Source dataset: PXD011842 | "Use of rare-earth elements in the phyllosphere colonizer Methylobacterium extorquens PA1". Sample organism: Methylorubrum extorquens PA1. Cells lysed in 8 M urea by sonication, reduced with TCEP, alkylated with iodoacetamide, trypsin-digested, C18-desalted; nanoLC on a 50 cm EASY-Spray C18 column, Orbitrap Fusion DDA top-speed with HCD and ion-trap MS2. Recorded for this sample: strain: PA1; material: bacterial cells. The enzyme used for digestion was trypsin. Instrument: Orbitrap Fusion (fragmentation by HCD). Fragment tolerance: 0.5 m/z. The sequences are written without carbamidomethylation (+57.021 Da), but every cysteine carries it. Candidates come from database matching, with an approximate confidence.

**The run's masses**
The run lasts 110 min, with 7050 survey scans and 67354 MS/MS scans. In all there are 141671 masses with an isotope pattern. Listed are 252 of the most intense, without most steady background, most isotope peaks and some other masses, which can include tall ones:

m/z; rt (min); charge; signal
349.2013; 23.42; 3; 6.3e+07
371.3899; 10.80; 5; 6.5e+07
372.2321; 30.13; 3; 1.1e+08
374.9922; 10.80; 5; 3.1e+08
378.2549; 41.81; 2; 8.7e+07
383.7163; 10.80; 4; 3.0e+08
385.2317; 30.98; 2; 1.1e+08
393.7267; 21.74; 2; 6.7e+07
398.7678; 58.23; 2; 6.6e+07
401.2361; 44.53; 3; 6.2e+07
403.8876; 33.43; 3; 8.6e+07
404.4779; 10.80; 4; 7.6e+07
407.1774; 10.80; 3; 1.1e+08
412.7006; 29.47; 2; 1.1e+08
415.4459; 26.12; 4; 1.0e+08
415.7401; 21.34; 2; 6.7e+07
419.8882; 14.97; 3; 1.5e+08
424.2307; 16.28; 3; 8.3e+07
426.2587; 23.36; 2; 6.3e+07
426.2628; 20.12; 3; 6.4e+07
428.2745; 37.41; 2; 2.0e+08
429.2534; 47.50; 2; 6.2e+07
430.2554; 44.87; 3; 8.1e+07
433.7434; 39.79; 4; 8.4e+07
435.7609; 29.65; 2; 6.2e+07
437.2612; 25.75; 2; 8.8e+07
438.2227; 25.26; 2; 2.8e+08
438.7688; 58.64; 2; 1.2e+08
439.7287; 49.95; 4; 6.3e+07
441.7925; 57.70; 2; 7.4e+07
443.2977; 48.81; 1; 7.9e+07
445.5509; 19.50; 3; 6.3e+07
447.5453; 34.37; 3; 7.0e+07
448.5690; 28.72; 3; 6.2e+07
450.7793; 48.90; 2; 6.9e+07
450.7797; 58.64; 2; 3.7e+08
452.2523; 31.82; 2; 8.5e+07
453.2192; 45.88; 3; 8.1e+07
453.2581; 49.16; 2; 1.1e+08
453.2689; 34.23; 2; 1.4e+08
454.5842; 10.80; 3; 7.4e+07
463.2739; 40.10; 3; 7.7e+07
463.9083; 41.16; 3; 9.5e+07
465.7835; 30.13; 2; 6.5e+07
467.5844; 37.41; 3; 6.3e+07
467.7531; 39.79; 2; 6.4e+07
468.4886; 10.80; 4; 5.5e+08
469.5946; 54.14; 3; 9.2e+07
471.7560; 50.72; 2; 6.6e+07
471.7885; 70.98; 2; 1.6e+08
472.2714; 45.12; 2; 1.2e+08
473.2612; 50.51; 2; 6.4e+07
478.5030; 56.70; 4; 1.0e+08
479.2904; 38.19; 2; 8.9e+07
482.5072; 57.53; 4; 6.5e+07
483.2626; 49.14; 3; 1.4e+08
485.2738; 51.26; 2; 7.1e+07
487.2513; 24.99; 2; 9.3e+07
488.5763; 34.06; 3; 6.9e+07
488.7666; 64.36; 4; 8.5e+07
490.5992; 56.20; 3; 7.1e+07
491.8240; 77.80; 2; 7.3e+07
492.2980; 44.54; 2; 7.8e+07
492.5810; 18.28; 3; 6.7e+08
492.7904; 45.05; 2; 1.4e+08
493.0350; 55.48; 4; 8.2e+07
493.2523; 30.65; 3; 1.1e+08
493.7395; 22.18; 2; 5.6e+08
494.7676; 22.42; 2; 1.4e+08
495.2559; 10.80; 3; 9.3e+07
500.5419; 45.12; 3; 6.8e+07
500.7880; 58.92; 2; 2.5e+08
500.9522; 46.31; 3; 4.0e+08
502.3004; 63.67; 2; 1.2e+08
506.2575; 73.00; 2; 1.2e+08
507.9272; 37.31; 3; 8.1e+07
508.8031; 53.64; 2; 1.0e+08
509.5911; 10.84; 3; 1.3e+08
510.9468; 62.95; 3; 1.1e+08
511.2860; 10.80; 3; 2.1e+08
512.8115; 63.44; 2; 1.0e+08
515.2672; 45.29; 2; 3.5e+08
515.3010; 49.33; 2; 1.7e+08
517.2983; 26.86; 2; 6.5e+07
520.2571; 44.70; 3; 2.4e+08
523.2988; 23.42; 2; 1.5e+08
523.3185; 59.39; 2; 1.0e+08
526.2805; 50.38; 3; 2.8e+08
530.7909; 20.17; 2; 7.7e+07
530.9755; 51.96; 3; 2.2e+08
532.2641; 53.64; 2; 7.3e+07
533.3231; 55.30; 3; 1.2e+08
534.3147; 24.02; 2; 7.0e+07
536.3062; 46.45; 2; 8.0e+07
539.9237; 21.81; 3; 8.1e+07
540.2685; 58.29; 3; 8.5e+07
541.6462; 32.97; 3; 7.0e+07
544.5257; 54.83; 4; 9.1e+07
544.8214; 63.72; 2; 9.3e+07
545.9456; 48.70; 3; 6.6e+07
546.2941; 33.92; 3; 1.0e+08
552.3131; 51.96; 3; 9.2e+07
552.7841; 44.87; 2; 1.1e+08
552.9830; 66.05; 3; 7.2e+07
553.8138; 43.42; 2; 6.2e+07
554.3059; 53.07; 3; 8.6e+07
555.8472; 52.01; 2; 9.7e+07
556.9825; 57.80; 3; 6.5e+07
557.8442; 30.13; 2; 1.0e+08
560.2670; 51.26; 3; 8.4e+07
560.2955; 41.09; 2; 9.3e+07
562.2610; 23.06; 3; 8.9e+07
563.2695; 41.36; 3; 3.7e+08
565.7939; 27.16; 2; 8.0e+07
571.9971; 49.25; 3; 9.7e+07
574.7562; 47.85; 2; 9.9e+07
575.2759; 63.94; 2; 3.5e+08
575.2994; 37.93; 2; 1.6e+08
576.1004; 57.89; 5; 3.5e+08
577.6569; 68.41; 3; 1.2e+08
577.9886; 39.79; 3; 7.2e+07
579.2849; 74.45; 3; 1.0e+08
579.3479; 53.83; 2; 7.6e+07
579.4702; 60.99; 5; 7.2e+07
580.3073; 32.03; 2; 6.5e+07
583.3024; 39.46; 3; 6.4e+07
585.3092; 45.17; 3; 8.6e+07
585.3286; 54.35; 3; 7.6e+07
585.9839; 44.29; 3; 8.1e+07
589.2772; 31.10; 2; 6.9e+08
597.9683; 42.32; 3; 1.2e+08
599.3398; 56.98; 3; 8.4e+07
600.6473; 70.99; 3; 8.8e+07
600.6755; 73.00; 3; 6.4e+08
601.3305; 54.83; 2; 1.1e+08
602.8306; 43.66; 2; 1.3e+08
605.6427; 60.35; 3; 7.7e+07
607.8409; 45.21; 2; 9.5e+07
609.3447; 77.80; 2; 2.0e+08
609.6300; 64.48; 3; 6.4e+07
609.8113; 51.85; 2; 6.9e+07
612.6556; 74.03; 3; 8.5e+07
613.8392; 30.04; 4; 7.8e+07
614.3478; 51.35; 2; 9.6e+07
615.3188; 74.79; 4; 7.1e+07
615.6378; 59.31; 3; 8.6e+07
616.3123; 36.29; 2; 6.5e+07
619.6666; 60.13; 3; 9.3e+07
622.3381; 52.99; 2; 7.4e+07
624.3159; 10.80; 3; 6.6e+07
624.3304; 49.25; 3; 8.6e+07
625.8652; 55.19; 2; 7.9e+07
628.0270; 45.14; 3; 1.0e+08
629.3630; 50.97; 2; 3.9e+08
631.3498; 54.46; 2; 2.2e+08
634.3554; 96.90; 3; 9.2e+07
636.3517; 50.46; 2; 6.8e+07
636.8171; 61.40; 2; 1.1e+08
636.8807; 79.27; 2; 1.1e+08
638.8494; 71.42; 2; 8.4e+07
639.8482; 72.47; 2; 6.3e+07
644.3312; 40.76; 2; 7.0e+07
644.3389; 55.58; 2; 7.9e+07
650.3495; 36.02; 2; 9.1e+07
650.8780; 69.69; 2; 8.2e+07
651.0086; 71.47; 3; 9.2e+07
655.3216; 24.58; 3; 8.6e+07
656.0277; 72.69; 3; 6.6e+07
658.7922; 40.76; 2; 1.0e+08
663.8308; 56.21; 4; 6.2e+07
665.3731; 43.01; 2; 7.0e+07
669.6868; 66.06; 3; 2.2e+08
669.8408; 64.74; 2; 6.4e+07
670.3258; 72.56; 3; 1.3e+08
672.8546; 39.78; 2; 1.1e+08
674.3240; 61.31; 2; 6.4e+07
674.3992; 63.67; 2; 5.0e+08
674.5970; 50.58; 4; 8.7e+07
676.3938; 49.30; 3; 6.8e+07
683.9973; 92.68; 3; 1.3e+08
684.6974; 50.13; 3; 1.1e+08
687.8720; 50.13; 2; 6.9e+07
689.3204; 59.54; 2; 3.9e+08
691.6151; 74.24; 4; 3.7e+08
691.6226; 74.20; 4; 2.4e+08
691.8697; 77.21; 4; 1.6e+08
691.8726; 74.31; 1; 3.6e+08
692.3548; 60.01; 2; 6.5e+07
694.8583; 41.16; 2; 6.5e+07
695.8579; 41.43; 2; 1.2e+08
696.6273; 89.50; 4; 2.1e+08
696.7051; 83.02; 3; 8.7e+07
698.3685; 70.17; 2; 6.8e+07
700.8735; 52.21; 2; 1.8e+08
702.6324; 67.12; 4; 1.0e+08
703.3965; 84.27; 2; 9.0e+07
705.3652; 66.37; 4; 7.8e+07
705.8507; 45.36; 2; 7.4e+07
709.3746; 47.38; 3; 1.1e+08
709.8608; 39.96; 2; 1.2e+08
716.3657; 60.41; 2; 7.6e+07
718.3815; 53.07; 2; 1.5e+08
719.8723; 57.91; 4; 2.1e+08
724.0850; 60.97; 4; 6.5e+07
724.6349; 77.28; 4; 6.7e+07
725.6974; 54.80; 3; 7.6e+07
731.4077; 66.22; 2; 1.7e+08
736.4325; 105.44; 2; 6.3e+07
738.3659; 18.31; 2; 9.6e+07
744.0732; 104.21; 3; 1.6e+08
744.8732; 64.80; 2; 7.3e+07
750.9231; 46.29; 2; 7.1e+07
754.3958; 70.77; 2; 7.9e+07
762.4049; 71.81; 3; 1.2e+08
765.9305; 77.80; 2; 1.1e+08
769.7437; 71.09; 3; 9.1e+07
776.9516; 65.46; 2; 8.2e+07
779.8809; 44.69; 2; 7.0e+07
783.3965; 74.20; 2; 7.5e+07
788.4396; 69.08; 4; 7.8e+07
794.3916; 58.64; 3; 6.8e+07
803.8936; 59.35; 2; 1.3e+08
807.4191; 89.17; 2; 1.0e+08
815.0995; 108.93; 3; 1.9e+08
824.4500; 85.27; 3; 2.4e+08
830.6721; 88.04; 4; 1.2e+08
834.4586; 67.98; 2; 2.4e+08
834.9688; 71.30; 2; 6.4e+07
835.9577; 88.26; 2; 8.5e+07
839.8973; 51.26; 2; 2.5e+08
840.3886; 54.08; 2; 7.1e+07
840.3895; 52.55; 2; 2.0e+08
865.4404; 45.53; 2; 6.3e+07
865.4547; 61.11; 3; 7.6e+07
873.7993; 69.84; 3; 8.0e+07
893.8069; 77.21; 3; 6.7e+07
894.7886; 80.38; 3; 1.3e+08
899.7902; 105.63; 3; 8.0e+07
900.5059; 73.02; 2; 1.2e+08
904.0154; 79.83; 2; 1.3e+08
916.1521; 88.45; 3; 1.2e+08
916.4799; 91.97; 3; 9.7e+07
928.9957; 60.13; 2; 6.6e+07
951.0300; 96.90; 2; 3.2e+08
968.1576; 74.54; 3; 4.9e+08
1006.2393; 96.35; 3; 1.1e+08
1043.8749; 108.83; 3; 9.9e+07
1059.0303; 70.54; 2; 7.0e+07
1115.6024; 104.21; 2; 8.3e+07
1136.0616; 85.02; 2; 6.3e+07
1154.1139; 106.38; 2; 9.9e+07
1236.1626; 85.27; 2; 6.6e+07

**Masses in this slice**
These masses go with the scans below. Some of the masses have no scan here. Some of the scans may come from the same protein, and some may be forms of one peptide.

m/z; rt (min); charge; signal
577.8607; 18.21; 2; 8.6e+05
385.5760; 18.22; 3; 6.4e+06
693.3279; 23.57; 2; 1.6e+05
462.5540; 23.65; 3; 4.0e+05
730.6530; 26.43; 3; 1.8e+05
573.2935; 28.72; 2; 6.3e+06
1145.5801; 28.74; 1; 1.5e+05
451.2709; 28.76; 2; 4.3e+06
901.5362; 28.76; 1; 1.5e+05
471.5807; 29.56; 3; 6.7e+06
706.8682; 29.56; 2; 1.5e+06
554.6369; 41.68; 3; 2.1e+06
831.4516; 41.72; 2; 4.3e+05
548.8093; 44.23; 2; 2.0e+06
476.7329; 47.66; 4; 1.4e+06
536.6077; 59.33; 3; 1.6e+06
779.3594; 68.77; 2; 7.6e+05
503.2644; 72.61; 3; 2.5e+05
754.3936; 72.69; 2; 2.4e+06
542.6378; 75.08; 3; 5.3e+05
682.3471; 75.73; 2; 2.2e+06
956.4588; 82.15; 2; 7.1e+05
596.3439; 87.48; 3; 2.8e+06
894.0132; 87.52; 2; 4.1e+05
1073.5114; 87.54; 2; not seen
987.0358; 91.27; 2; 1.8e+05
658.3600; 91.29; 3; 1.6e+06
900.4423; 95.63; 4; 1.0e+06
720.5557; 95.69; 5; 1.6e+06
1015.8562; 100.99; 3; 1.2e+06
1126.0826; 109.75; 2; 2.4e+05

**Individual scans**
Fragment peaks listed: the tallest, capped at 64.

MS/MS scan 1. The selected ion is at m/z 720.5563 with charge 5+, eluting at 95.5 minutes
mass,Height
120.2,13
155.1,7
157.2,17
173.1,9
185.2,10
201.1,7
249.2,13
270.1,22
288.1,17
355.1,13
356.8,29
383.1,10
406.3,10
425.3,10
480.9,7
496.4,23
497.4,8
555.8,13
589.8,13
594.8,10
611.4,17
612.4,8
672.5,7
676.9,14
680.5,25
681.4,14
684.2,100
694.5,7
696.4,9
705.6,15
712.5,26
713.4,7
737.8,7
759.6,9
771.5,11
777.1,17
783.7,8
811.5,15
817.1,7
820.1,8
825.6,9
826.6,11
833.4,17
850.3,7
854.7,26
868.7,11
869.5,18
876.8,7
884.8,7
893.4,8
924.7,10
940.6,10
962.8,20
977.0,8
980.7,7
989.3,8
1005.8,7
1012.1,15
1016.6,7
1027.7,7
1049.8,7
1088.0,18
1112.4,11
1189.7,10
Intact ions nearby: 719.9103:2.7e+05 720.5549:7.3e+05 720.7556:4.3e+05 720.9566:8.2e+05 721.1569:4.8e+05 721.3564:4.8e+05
Suggested sequence: LAPGDLFDVFRDEATGETPEHITFEVTDAHLR
Match confidence: probable
Protein: Uncharacterized protein (KEC54_12935, A0AAX3WPG5, Methylorubrum extorquens)
Peak assignments:
356.8 → y6++
712.5 → y6+
496.4 → y4+
962.8 → y25+++
611.4 → y5+
157.2 → a2+ or y1-H2O+
811.5 → y7+
120.2 → Imm-F
185.2 → b2+
940.6 → y8+
425.3 → y3+
696.4 → b7-H2O+
612.4 → y5+ iso1
497.4 → y4+ iso1
713.4 → y6+ iso1
694.5 → y6-H2O+
1016.6 → b19++

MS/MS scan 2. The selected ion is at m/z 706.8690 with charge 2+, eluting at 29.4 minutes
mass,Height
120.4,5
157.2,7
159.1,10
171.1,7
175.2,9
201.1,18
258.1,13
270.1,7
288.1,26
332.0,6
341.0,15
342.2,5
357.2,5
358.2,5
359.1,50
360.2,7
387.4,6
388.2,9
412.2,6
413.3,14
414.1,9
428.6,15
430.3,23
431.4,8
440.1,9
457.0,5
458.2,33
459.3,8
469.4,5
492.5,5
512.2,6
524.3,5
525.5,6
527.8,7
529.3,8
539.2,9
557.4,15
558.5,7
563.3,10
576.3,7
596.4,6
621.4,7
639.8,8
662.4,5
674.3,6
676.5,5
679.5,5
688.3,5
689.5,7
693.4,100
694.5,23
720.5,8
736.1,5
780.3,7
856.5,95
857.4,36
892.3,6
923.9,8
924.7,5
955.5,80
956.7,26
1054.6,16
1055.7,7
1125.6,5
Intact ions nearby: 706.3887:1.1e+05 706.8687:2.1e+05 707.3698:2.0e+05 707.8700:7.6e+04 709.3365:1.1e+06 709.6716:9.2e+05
Suggested sequence: TGEAVVYPAHGVGR
Match confidence: secure
Protein: CarD family transcriptional regulator (BK022_12415, A0A1S1P0B5, Methylorubrum extorquens)
Peak assignments:
693.4 → y7+
856.5 → y8+
955.5 → y9+
359.1 → b4+
857.4 → y8+ iso1
458.2 → b5+
288.1 → b3+
956.7 → y9+ iso1
694.5 → y7+ iso1
430.3 → a5+
1054.6 → y10+
341.0 → b4-H2O+
557.4 → b6+
159.1 → b2+
563.3 → y11++
440.1 → b5-H2O+
539.2 → b6-H2O+
388.2 → y4+
175.2 → y1+
529.3 → a6+
720.5 → b7+
459.3 → b5+ iso1
360.2 → b4+ iso1
527.8 → y10++
1055.7 → y10+ iso1
157.2 → y1-H2O+
270.1 → b3-H2O+
558.5 → b6+ iso1
596.4 → y6+
676.5 → y7-NH3+
1125.6 → y11+

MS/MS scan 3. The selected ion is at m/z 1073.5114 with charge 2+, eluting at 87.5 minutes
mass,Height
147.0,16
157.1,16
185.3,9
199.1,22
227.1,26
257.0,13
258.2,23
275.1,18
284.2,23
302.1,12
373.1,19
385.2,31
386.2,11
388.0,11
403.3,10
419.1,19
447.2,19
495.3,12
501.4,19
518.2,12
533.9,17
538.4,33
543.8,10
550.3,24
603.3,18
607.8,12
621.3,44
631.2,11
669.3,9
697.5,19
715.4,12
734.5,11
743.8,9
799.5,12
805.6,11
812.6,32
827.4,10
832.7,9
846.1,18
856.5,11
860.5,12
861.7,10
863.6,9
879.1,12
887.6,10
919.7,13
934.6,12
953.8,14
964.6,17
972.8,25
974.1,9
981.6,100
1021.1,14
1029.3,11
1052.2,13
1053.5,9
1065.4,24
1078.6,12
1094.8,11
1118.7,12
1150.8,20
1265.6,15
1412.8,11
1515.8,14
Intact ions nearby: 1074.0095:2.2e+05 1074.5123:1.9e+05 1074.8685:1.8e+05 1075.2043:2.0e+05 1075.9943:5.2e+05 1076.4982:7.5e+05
Suggested sequence: ALPEGYSYDWTEIAFQQK
Match confidence: secure
Protein: Efflux pump membrane transporter (BK022_01270, A0A1S1PAG3, Methylorubrum extorquens)
Peak assignments:
981.6 → y16++
621.3 → y5+
385.2 → y3-H2O+
550.3 → y4+
258.2 → y2-NH3+
275.1 → y2+
603.3 → a6+ or y5-H2O+
964.6 → y8+
157.1 → a2+
147.0 → y1+
1265.6 → y10+
1515.8 → y12+
386.2 → y3-H2O+ iso1
631.2 → b6+
734.5 → y6+
1412.8 → b12+
403.3 → y3+
185.3 → b2+
863.6 → y7+

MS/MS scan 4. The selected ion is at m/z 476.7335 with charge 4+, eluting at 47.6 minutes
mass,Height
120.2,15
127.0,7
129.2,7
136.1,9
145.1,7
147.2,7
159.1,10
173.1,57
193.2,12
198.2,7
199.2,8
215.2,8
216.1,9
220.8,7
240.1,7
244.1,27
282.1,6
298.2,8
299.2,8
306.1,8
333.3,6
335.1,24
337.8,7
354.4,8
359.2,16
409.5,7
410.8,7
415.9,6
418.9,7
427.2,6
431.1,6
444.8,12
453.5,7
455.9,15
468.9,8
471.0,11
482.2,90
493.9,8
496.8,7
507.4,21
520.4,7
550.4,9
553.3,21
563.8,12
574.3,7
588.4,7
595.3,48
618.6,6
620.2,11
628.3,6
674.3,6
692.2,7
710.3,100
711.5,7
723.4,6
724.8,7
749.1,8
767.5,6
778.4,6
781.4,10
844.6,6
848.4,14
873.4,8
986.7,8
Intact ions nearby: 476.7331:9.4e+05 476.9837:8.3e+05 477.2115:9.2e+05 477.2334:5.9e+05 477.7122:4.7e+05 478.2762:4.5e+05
Suggested sequence: not identified

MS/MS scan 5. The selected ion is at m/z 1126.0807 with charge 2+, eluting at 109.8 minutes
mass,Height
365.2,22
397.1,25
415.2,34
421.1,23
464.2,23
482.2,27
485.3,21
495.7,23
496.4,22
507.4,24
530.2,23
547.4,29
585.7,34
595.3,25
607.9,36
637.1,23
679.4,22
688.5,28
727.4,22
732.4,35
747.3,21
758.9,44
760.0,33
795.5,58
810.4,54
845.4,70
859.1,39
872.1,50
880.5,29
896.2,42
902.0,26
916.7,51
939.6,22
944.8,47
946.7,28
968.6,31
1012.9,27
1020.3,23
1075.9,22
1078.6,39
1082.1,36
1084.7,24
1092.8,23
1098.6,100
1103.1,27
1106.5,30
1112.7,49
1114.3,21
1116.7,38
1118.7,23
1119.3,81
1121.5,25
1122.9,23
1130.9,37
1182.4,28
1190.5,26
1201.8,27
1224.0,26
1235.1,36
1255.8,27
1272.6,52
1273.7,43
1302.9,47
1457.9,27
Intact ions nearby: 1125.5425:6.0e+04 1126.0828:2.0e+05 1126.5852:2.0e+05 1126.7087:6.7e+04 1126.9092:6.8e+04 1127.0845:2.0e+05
Suggested sequence: (-17.03)-QSSEIGPLLAAAGEVIGQANQSK
Match confidence: probable
Protein: Efflux pump membrane transporter (BK022_01270, A0A1S1PAG3, Methylorubrum extorquens)
Peak assignments:
845.4 → y8+
795.5 → b8+
1272.6 → y13+
944.8 → y9+
1273.7 → y13+ iso1
1130.9 → y11+
732.4 → y7+
415.2 → b4+
880.5 → a9+
547.4 → y5+
1201.8 → y12+
1255.8 → y13-NH3+
397.1 → b4-H2O+
637.1 → y13++

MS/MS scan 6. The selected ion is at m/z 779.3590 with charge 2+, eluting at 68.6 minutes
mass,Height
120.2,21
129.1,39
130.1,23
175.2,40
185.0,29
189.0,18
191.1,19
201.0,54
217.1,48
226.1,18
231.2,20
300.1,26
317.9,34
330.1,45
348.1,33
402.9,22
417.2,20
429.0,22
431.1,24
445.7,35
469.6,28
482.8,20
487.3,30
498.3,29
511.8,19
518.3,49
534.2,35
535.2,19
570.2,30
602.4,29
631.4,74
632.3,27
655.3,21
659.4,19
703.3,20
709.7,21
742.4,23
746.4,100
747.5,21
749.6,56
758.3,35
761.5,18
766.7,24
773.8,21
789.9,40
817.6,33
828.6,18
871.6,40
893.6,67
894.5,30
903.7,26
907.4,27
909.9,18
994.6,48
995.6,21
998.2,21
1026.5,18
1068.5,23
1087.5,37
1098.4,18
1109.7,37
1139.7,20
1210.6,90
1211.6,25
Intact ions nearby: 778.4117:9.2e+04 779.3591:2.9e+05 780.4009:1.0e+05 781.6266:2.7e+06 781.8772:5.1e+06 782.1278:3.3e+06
Suggested sequence: MSETDTFDLTLER
Match confidence: secure
Protein: Uncharacterized protein (KEC54_12935, A0AAX3WPG5, Methylorubrum extorquens)
Peak assignments:
746.4 → y6+
1210.6 → y10+
631.4 → y5+
893.6 → y7+
201.0 → b2-H2O+
518.3 → y4+
994.6 → y8+
330.1 → b3-H2O+
175.2 → y1+
1109.7 → y9+
348.1 → b3+
894.5 → y7+ iso1
632.3 → y5+ iso1
1211.6 → y10+ iso1
431.1 → b4-H2O+
995.6 → y8+ iso1
120.2 → Imm-F
747.5 → y6+ iso1
417.2 → y3+
191.1 → a2+

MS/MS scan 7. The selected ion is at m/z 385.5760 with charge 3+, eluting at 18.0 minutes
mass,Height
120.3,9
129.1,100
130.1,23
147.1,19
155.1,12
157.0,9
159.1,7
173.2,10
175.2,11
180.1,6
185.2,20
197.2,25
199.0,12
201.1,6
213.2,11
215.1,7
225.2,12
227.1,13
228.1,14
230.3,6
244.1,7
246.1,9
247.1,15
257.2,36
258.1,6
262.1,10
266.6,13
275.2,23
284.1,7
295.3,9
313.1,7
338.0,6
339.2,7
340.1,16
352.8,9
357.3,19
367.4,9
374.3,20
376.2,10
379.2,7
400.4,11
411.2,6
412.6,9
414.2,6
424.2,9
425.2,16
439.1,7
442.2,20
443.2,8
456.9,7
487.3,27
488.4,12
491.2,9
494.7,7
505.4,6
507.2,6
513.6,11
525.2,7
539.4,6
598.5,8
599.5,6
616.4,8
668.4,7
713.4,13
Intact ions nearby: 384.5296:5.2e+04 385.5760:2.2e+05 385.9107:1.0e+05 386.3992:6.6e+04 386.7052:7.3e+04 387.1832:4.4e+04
Suggested sequence: KLAEPELVKK
Match confidence: secure
Protein: CarD family transcriptional regulator (BK022_12415, A0A1S1P0B5, Methylorubrum extorquens)
Peak assignments:
129.1 → y1-H2O+
257.2 → y2-H2O+
487.3 → y4+
275.2 → y2+
374.3 → y3+
442.2 → b4+
357.3 → y6++ or y3-NH3+
147.1 → y1+
425.2 → b4-NH3+
713.4 → y6+
488.4 → y4+ iso1
443.2 → b4+ iso1
616.4 → y5+
668.4 → b6+
313.1 → b3+
539.4 → b5+
414.2 → a4+

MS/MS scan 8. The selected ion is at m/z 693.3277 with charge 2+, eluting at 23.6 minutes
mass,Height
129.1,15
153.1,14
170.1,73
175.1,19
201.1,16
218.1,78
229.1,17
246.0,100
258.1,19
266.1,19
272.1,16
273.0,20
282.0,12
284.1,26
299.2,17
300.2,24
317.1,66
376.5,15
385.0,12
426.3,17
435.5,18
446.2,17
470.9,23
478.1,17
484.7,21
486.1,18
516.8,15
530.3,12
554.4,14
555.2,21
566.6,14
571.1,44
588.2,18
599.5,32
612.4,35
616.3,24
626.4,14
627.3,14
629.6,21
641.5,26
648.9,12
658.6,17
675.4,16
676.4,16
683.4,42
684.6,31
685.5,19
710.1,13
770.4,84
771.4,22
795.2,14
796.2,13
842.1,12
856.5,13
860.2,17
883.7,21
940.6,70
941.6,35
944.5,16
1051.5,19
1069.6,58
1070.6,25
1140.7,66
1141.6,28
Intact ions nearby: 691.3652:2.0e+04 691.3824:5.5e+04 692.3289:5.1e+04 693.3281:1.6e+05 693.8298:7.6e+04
Suggested sequence: NMAEGLSAGEAAHK
Match confidence: secure
Protein: Efflux pump membrane transporter (BK022_01270, A0A1S1PAG3, Methylorubrum extorquens)
Peak assignments:
246.0 → b2+
770.4 → y8+
218.1 → a2+
940.6 → y10+
1140.7 → y12+
317.1 → b3+
1069.6 → y11+
571.1 → y12++
683.4 → y7+
612.4 → y6+
941.6 → y10+ iso1
1141.6 → y12+ iso1
284.1 → y2+
1070.6 → y11+ iso1
616.3 → b6+
300.2 → b3-NH3+
470.9 → y10++
771.4 → y8+ iso1
555.2 → y5+
883.7 → y9+
266.1 → y2-H2O+
588.2 → a6+
486.1 → b5-NH3+
299.2 → b3-H2O+
426.3 → y4+
229.1 → b2-NH3+
446.2 → b4+
129.1 → y1-H2O+

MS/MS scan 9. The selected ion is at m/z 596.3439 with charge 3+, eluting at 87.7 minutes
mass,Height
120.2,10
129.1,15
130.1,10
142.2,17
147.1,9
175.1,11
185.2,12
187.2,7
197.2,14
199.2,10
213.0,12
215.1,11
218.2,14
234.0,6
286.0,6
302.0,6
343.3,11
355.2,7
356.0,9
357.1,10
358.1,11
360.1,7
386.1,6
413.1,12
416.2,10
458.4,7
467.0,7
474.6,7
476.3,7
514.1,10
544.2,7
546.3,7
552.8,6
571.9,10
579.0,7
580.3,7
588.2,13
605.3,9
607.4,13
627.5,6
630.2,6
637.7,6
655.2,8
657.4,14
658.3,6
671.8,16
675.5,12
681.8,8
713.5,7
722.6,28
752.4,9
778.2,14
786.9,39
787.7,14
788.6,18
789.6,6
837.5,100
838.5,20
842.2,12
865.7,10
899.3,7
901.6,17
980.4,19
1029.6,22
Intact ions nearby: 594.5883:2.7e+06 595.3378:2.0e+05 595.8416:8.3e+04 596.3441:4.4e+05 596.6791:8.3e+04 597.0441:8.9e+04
Suggested sequence: ITETEALKLIEQSLAK
Match confidence: secure
Protein: CarD family transcriptional regulator (BK022_12415, A0A1S1P0B5, Methylorubrum extorquens)
Peak assignments:
837.5 → y15++
786.9 → y14++
722.6 → y13++
1029.6 → y9+
788.6 → y7+
901.6 → y8+
671.8 → y12++
129.1 → y1-H2O+
197.2 → b2-H2O+
218.2 → y2+
657.4 → y6-H2O+
607.4 → y11++
675.5 → y6+
215.1 → b2+
571.9 → y10++
147.1 → y1+
713.5 → y13-H2O++
546.3 → y5+
187.2 → a2+
789.6 → y7+ iso1
627.5 → b6-H2O+

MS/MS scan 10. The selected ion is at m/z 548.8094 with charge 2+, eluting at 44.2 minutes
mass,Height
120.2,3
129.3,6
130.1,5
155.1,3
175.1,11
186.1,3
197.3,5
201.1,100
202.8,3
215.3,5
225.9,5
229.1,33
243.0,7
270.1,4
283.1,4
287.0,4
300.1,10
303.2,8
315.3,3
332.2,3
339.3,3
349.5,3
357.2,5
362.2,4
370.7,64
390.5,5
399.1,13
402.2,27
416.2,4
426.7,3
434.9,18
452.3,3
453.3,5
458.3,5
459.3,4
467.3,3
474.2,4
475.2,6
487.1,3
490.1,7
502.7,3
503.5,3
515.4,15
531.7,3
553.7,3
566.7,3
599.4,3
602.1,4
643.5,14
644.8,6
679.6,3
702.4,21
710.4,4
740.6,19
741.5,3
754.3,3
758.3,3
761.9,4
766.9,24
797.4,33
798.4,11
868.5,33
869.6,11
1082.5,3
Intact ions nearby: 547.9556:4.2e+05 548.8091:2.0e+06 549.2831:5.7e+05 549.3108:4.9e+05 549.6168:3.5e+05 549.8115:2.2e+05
Suggested sequence: DIAGPQIVQR
Match confidence: secure
Protein: Efflux pump membrane transporter (BK022_01270, A0A1S1PAG3, Methylorubrum extorquens)
Peak assignments:
201.1 → a2+
370.7 → y6++
868.5 → y8+
797.4 → y7+
229.1 → b2+
402.2 → y3+
740.6 → y6+
434.9 → y8++
515.4 → y4+
643.5 → y5+
399.1 → y7++
869.6 → y8+ iso1
798.4 → y7+ iso1
175.1 → y1+
300.1 → b3+
303.2 → y2+
357.2 → b4+
339.3 → b4-H2O+
741.5 → y6+ iso1

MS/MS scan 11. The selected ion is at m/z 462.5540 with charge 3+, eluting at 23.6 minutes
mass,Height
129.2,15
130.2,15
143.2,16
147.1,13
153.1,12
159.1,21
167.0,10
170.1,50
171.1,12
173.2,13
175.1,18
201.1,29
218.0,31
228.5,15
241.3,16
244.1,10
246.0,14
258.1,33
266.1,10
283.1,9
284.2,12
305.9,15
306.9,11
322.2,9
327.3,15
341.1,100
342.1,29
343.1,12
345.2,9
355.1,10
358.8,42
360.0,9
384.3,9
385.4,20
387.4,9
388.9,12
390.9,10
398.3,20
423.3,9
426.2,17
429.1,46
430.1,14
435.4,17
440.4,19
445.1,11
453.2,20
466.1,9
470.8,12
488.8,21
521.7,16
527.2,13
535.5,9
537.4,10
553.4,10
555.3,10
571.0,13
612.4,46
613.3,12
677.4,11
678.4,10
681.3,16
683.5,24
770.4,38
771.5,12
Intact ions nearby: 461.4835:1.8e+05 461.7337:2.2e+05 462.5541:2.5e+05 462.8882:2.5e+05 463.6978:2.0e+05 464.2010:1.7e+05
Same neutral mass as scan 8, at another charge and at about the same time. Shared peaks include that scan's y2+, y4+, y5+, y6+, y7+, y8+, y10++ and y12++.
Suggested sequence: NMAEGLSAGEAAHK
Match confidence: secure
Protein: Efflux pump membrane transporter (BK022_01270, A0A1S1PAG3, Methylorubrum extorquens)
Peak assignments:
612.4 → y6+
770.4 → y8+
218.0 → a2+
683.5 → y7+
426.2 → y4+
129.2 → y1-H2O+
571.0 → y12++
147.1 → y1+
613.3 → y6+ iso1
771.5 → y8+ iso1
284.2 → y2+
470.8 → y10++
537.4 → y5-H2O+
355.1 → y3+
555.3 → y5+
535.5 → y11++

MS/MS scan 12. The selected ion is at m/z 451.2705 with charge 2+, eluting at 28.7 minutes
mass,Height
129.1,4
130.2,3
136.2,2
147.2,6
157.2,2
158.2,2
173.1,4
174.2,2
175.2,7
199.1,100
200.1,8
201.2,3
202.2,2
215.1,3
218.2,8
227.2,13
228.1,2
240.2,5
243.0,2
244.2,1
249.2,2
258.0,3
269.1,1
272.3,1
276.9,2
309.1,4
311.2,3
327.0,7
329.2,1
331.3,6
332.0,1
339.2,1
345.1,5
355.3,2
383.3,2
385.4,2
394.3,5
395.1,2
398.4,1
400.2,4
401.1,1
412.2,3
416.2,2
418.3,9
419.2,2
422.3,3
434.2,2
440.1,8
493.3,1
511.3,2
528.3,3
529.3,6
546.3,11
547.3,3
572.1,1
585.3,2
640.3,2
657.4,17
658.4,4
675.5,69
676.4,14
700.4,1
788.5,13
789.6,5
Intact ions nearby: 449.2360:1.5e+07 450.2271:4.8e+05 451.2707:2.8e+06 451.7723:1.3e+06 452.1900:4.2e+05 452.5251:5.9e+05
Relative to scan 9, the neutral mass is about 885.48 Da lighter. Shared peaks include that scan's y1+, y2+, y5+, y6+ and y7+.
Suggested sequence: LIEQSLAK
Match confidence: secure
Protein: CarD family transcriptional regulator (BK022_12415, A0A1S1P0B5, Methylorubrum extorquens)
Peak assignments:
199.1 → a2+
675.5 → y6+
657.4 → y6-H2O+
676.4 → y6+ iso1
227.2 → b2+
788.5 → y7+
546.3 → y5+
418.3 → y4+
218.2 → y2+
331.3 → y3+
147.2 → y1+
529.3 → y5-NH3+
789.6 → y7+ iso1
129.1 → y1-H2O+
547.3 → y5+ iso1
528.3 → y5-H2O+
419.2 → y4+ iso1

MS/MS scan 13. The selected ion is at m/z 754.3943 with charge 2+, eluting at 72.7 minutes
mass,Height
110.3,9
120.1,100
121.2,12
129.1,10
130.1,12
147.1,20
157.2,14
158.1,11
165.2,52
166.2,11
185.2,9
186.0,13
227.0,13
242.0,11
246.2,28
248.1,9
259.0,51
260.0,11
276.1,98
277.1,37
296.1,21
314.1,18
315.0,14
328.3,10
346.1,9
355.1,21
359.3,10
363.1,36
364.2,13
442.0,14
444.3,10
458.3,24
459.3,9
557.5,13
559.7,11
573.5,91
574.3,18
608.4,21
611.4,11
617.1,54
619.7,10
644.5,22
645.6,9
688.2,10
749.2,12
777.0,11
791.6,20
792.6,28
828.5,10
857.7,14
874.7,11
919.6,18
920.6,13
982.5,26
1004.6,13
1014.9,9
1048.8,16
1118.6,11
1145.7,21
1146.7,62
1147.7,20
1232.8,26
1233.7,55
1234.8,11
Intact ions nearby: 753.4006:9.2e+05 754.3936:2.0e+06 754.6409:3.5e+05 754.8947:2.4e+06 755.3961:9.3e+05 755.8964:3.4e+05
Suggested sequence: FQSPEQFADVIVK
Match confidence: secure
Protein: Efflux pump membrane transporter (BK022_01270, A0A1S1PAG3, Methylorubrum extorquens)
Peak assignments:
276.1 → b2+
573.5 → y5+
617.1 → y11++
363.1 → b3+
246.2 → y2+
1232.8 → y11+
458.3 → y4+
644.5 → y6+
1145.7 → y10+
791.6 → y7+
147.1 → y1+
919.6 → y8+
574.3 → y5+ iso1
1048.8 → y9+
920.6 → y8+ iso1
130.1 → y1-NH3+
129.1 → y1-H2O+
359.3 → y3+
346.1 → b3-NH3+
645.6 → y6+ iso1
248.1 → a2+
459.3 → y4+ iso1

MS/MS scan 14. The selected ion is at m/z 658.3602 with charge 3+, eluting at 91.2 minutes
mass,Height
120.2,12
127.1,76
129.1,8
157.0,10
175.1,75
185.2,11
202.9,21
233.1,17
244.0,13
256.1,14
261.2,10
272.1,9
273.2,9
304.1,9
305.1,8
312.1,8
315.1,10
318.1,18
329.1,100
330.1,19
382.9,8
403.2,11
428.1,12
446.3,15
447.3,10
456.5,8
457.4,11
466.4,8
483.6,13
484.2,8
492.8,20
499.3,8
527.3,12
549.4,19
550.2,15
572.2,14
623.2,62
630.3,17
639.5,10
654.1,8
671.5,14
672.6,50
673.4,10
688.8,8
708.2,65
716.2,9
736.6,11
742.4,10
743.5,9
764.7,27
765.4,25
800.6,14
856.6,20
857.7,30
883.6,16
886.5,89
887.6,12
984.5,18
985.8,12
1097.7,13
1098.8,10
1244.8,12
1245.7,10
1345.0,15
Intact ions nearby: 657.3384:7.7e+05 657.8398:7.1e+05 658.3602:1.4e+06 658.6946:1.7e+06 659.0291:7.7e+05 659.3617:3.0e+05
Suggested sequence: AMGDALAVFLQNATLKPGR
Match confidence: secure
Protein: Uncharacterized protein (KEC54_12935, A0AAX3WPG5, Methylorubrum extorquens)
Peak assignments:
329.1 → y3+
886.5 → y17++
175.1 → y1+
708.2 → y13++
623.2 → y11++
672.6 → y12++
857.7 → y16++
764.7 → y14++
202.9 → b2+
856.6 → y8+
492.8 → y9++
549.4 → y10++
984.5 → y9+
630.3 → b7+
446.3 → b5+
671.5 → y6+
572.2 → y16+++
1097.7 → y10+
1244.8 → y11+
120.2 → Imm-F
457.4 → y4+
1098.8 → y10+ iso1
742.4 → y7+
1245.7 → y11+ iso1
157.0 → y1-H2O+
312.1 → y3-NH3+

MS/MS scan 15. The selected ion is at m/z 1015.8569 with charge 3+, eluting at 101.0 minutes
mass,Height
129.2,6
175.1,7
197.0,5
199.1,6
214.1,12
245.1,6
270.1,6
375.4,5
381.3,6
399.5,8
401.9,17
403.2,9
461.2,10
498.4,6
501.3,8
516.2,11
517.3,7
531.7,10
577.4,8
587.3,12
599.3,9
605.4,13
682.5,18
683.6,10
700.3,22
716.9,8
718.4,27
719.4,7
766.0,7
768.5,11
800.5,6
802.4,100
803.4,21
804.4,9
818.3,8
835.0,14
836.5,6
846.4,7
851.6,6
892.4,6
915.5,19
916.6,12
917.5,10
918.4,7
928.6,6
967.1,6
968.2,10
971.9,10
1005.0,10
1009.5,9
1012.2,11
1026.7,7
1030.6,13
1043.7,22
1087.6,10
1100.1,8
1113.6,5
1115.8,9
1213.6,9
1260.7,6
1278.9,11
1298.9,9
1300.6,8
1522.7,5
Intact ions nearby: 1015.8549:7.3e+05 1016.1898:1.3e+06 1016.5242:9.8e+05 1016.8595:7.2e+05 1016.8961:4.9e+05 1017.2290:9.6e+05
Suggested sequence: TTPTGFIPDQDQGYLIGVVQLPAGSSLDR
Match confidence: probable
Protein: Efflux pump membrane transporter (BK022_01270, A0A1S1PAG3, Methylorubrum extorquens)
Peak assignments:
802.4 → y8+
718.4 → b7+
700.3 → b7-H2O+
1043.7 → y10+
803.4 → y8+ iso1
915.5 → y9+
401.9 → y8++
605.4 → b6+
1030.6 → a10+
916.6 → y9+ iso1
587.3 → b6-H2O+ or b11++
1278.9 → b25++
403.2 → y3+
1298.9 → y13+
577.4 → y5+
719.4 → b7+ iso1
1113.6 → b21-H2O++

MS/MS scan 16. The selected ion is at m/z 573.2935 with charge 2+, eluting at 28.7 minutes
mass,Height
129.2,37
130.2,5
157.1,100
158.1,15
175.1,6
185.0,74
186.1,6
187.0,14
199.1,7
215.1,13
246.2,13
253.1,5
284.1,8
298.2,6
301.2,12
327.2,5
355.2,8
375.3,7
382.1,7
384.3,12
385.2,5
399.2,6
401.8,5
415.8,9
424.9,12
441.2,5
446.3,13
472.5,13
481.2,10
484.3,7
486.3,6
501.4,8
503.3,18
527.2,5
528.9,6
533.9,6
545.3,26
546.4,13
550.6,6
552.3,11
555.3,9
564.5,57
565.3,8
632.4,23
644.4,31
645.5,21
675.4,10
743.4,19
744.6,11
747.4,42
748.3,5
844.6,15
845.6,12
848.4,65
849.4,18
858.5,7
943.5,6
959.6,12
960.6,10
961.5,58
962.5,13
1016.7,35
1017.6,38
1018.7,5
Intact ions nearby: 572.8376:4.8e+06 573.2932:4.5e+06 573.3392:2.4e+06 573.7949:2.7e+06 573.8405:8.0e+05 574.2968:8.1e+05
Suggested sequence: AILTDEQEAR
Match confidence: secure
Protein: Uncharacterized protein (KEC54_12935, A0AAX3WPG5, Methylorubrum extorquens)
Peak assignments:
157.1 → a2+ or y1-H2O+
185.0 → b2+
848.4 → y7+
961.5 → y8+
564.5 → precursor-H2O++
747.4 → y6+
632.4 → y5+
743.4 → a7+
849.4 → y7+ iso1
503.3 → y4+
472.5 → y8-H2O++
246.2 → y2+
962.5 → y8+ iso1
424.9 → y7++
415.8 → y7-H2O++
375.3 → y3+
298.2 → b3+
175.1 → y1+
486.3 → y4-NH3+
748.3 → y6+ iso1

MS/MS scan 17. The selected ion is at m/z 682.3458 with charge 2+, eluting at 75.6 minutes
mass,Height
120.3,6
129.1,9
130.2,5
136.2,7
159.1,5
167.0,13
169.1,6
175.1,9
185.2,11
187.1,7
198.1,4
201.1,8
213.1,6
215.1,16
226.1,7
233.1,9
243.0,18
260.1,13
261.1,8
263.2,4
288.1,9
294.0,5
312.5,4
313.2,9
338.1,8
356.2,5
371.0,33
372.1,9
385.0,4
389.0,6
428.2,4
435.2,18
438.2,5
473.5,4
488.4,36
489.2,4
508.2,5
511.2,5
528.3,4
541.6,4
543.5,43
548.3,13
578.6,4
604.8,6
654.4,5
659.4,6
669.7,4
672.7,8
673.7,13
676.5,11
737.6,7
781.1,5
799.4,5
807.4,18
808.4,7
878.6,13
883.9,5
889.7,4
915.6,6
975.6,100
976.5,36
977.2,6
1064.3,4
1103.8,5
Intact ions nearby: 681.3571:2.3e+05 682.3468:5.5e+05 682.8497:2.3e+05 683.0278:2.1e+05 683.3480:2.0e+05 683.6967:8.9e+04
Suggested sequence: EMQPAMQIFLR
Match confidence: secure
Protein: Uncharacterized protein (KEC54_12935, A0AAX3WPG5, Methylorubrum extorquens)
Peak assignments:
975.6 → y8+
976.5 → y8+ iso1
488.4 → y8++
371.0 → b3-H2O+
807.4 → y6+
435.2 → y3+
243.0 → b2-H2O+
673.7 → precursor-H2O++
878.6 → y7+
548.3 → y4+
676.5 → y5+
175.1 → y1+
233.1 → a2+
288.1 → y2+
261.1 → b2+
808.4 → y6+ iso1
659.4 → y5-NH3+
389.0 → b3+
799.4 → b7-NH3+

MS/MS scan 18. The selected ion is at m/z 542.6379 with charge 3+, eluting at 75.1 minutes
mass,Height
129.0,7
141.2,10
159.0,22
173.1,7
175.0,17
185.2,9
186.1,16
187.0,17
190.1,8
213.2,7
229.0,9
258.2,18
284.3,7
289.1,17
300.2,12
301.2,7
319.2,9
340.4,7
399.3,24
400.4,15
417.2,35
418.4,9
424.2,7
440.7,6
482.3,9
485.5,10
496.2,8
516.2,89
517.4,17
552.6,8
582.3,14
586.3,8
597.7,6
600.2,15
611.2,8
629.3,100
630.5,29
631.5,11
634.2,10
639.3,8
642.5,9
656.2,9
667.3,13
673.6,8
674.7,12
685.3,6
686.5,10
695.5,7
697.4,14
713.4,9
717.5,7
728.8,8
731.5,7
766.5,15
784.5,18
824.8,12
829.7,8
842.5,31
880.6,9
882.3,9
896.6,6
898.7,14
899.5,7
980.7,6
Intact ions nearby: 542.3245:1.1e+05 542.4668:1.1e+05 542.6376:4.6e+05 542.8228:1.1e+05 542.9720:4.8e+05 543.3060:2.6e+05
Suggested sequence: VGTNLDIANVLVQNR
Match confidence: secure
Protein: Efflux pump membrane transporter (BK022_01270, A0A1S1PAG3, Methylorubrum extorquens)
Peak assignments:
629.3 → y5+
516.2 → y4+
417.2 → y3+
842.5 → y7+
630.5 → y5+ iso1
784.5 → b8+
258.2 → b3+
517.4 → y4+ iso1
175.0 → y1+
289.1 → y2+
600.2 → b6+
582.3 → b6-H2O+
713.4 → b7+
695.5 → b7-H2O+
717.5 → b14-H2O++
129.0 → a2+
440.7 → b9-H2O++

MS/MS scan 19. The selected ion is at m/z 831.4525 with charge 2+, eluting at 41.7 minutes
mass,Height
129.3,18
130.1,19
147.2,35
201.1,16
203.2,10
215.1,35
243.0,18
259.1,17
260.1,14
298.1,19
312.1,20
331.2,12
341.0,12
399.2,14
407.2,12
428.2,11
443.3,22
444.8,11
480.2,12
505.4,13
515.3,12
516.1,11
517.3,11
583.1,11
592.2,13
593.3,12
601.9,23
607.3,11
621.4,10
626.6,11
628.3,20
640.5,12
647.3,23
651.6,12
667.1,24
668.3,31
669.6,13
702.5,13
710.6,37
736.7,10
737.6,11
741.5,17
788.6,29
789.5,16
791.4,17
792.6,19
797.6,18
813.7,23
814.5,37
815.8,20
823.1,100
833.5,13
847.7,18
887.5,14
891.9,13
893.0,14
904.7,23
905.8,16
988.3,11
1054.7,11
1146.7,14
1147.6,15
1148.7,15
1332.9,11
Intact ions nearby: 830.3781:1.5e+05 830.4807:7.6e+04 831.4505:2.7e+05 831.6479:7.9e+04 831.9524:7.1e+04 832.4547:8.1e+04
Suggested sequence: EISSVNKITETEALK
Match confidence: secure
Protein: CarD family transcriptional regulator (BK022_12415, A0A1S1P0B5, Methylorubrum extorquens)
Peak assignments:
710.6 → y13++
147.2 → y1+
215.1 → a2+
667.1 → y12++
904.7 → y8+
443.3 → y4-NH3+
312.1 → b3-H2O+
130.1 → y1-NH3+
243.0 → b2+
741.5 → b7-NH3+
791.4 → y7+
905.8 → y8+ iso1
1146.7 → y10+
887.5 → y8-NH3+
399.2 → b4-H2O+
331.2 → y3+
1332.9 → y12+

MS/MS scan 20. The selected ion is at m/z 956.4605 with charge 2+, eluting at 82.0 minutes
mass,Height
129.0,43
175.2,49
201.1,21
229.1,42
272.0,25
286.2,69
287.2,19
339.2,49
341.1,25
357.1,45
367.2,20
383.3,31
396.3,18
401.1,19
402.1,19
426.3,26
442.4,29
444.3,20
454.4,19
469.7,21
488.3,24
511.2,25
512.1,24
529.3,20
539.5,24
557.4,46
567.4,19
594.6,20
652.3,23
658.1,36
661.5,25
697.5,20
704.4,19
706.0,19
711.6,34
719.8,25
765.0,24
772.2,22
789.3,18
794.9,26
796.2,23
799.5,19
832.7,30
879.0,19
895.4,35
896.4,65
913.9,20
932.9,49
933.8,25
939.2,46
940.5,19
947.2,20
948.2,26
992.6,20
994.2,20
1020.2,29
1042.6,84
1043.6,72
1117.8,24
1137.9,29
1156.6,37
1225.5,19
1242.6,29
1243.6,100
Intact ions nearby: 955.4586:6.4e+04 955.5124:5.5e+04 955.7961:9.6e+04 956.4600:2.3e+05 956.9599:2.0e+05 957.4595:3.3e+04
Suggested sequence: LDGVGDISIFGGNEYAER
Match confidence: probable
Protein: Efflux pump membrane transporter (BK022_01270, A0A1S1PAG3, Methylorubrum extorquens)
Peak assignments:
1042.6 → y9+
286.2 → b3+
175.2 → y1+
557.4 → b6+
229.1 → b2+
895.4 → y8+
442.4 → b5+
1242.6 → y11+
652.3 → b7-H2O+
201.1 → a2+
367.2 → b4-H2O+
529.3 → a6+

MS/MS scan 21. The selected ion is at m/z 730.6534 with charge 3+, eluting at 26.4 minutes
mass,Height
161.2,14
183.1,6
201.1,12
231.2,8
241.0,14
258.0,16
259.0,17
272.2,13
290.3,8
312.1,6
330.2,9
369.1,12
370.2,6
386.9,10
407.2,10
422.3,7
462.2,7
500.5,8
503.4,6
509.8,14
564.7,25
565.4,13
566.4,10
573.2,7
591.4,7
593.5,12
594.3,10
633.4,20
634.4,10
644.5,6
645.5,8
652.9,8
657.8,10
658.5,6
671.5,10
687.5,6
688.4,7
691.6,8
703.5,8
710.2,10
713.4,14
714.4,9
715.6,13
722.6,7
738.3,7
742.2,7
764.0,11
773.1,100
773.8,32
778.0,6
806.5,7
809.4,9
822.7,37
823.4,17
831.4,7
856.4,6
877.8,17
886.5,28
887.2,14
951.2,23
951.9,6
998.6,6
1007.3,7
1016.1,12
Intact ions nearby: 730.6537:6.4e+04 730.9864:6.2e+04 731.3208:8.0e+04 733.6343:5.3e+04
Suggested sequence: RAKADAEADAEGEDDVQEEAA
Match confidence: secure
Protein: CarD family transcriptional regulator (BK022_12415, A0A1S1P0B5, Methylorubrum extorquens)
Peak assignments:
773.1 → b15++
822.7 → b16++
886.5 → b17++
564.7 → b11++
951.2 → b18++
161.2 → y2+
715.6 → b14++
593.5 → b12++
764.0 → b15-H2O++
407.2 → b8++
657.8 → b13++
500.5 → b10++
290.3 → y3+
742.2 → b7+

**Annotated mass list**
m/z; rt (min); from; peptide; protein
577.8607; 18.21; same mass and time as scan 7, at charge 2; KLAEPELVKK; CarD family transcriptional regulator (A0A1S1P0B5)
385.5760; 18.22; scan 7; KLAEPELVKK; CarD family transcriptional regulator (A0A1S1P0B5)
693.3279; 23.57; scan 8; NMAEGLSAGEAAHK; Efflux pump membrane transporter (A0A1S1PAG3)
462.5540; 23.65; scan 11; NMAEGLSAGEAAHK; Efflux pump membrane transporter (A0A1S1PAG3)
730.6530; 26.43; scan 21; RAKADAEADAEGEDDVQEEAA; CarD family transcriptional regulator (A0A1S1P0B5)
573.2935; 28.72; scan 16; AILTDEQEAR; Uncharacterized protein (A0AAX3WPG5)
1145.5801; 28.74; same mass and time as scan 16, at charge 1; AILTDEQEAR; Uncharacterized protein (A0AAX3WPG5)
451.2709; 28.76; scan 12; LIEQSLAK; CarD family transcriptional regulator (A0A1S1P0B5)
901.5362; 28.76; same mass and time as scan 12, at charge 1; LIEQSLAK; CarD family transcriptional regulator (A0A1S1P0B5)
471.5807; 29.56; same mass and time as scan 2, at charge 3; TGEAVVYPAHGVGR; CarD family transcriptional regulator (A0A1S1P0B5)
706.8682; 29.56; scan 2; TGEAVVYPAHGVGR; CarD family transcriptional regulator (A0A1S1P0B5)
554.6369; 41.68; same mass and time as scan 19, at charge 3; EISSVNKITETEALK; CarD family transcriptional regulator (A0A1S1P0B5)
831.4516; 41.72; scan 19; EISSVNKITETEALK; CarD family transcriptional regulator (A0A1S1P0B5)
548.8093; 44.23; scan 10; DIAGPQIVQR; Efflux pump membrane transporter (A0A1S1PAG3)
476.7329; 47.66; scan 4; unknown; -
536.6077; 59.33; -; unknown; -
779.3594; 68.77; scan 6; MSETDTFDLTLER; Uncharacterized protein (A0AAX3WPG5)
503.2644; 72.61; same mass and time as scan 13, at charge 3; FQSPEQFADVIVK; Efflux pump membrane transporter (A0A1S1PAG3)
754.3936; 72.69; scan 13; FQSPEQFADVIVK; Efflux pump membrane transporter (A0A1S1PAG3)
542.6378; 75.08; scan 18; VGTNLDIANVLVQNR; Efflux pump membrane transporter (A0A1S1PAG3)
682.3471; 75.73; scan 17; EMQPAMQIFLR; Uncharacterized protein (A0AAX3WPG5)
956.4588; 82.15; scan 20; LDGVGDISIFGGNEYAER; Efflux pump membrane transporter (A0A1S1PAG3)
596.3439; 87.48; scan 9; ITETEALKLIEQSLAK; CarD family transcriptional regulator (A0A1S1P0B5)
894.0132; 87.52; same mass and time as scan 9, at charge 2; ITETEALKLIEQSLAK; CarD family transcriptional regulator (A0A1S1P0B5)
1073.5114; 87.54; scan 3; ALPEGYSYDWTEIAFQQK; Efflux pump membrane transporter (A0A1S1PAG3)
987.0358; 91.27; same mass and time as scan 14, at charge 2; AMGDALAVFLQNATLKPGR; Uncharacterized protein (A0AAX3WPG5)
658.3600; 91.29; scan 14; AMGDALAVFLQNATLKPGR; Uncharacterized protein (A0AAX3WPG5)
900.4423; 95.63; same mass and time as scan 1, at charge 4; LAPGDLFDVFRDEATGETPEHITFEVTDAHLR; Uncharacterized protein (A0AAX3WPG5)
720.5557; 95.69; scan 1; LAPGDLFDVFRDEATGETPEHITFEVTDAHLR; Uncharacterized protein (A0AAX3WPG5)
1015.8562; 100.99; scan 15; TTPTGFIPDQDQGYLIGVVQLPAGSSLDR; Efflux pump membrane transporter (A0A1S1PAG3)
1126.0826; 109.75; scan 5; (-17.03)-QSSEIGPLLAAAGEVIGQANQSK; Efflux pump membrane transporter (A0A1S1PAG3)

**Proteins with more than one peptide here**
- Scans 1, 6, 14, 16 and 17: 5 peptides of Uncharacterized protein (KEC54_12935, A0AAX3WPG5, Methylorubrum extorquens). These scans cover residues 1-13, 65-83, 93-124, 174-183 and 190-200 of its 221 residues.
- Scans 2, 7, 9, 12, 19 and 21: 6 peptides of CarD family transcriptional regulator (BK022_12415, A0A1S1P0B5, Methylorubrum extorquens). These scans cover residues 17-30, 72-81, 150-172 and 176-196 of its 196 residues.
- Scans 3, 5, 8, 10, 11, 13, 15, 18 and 20: 8 peptides of Efflux pump membrane transporter (BK022_01270, A0A1S1PAG3, Methylorubrum extorquens). These scans cover residues 98-112, 171-188, 243-255, 421-434, 567-595, 697-719, 817-826 and 859-876 of its 1069 residues.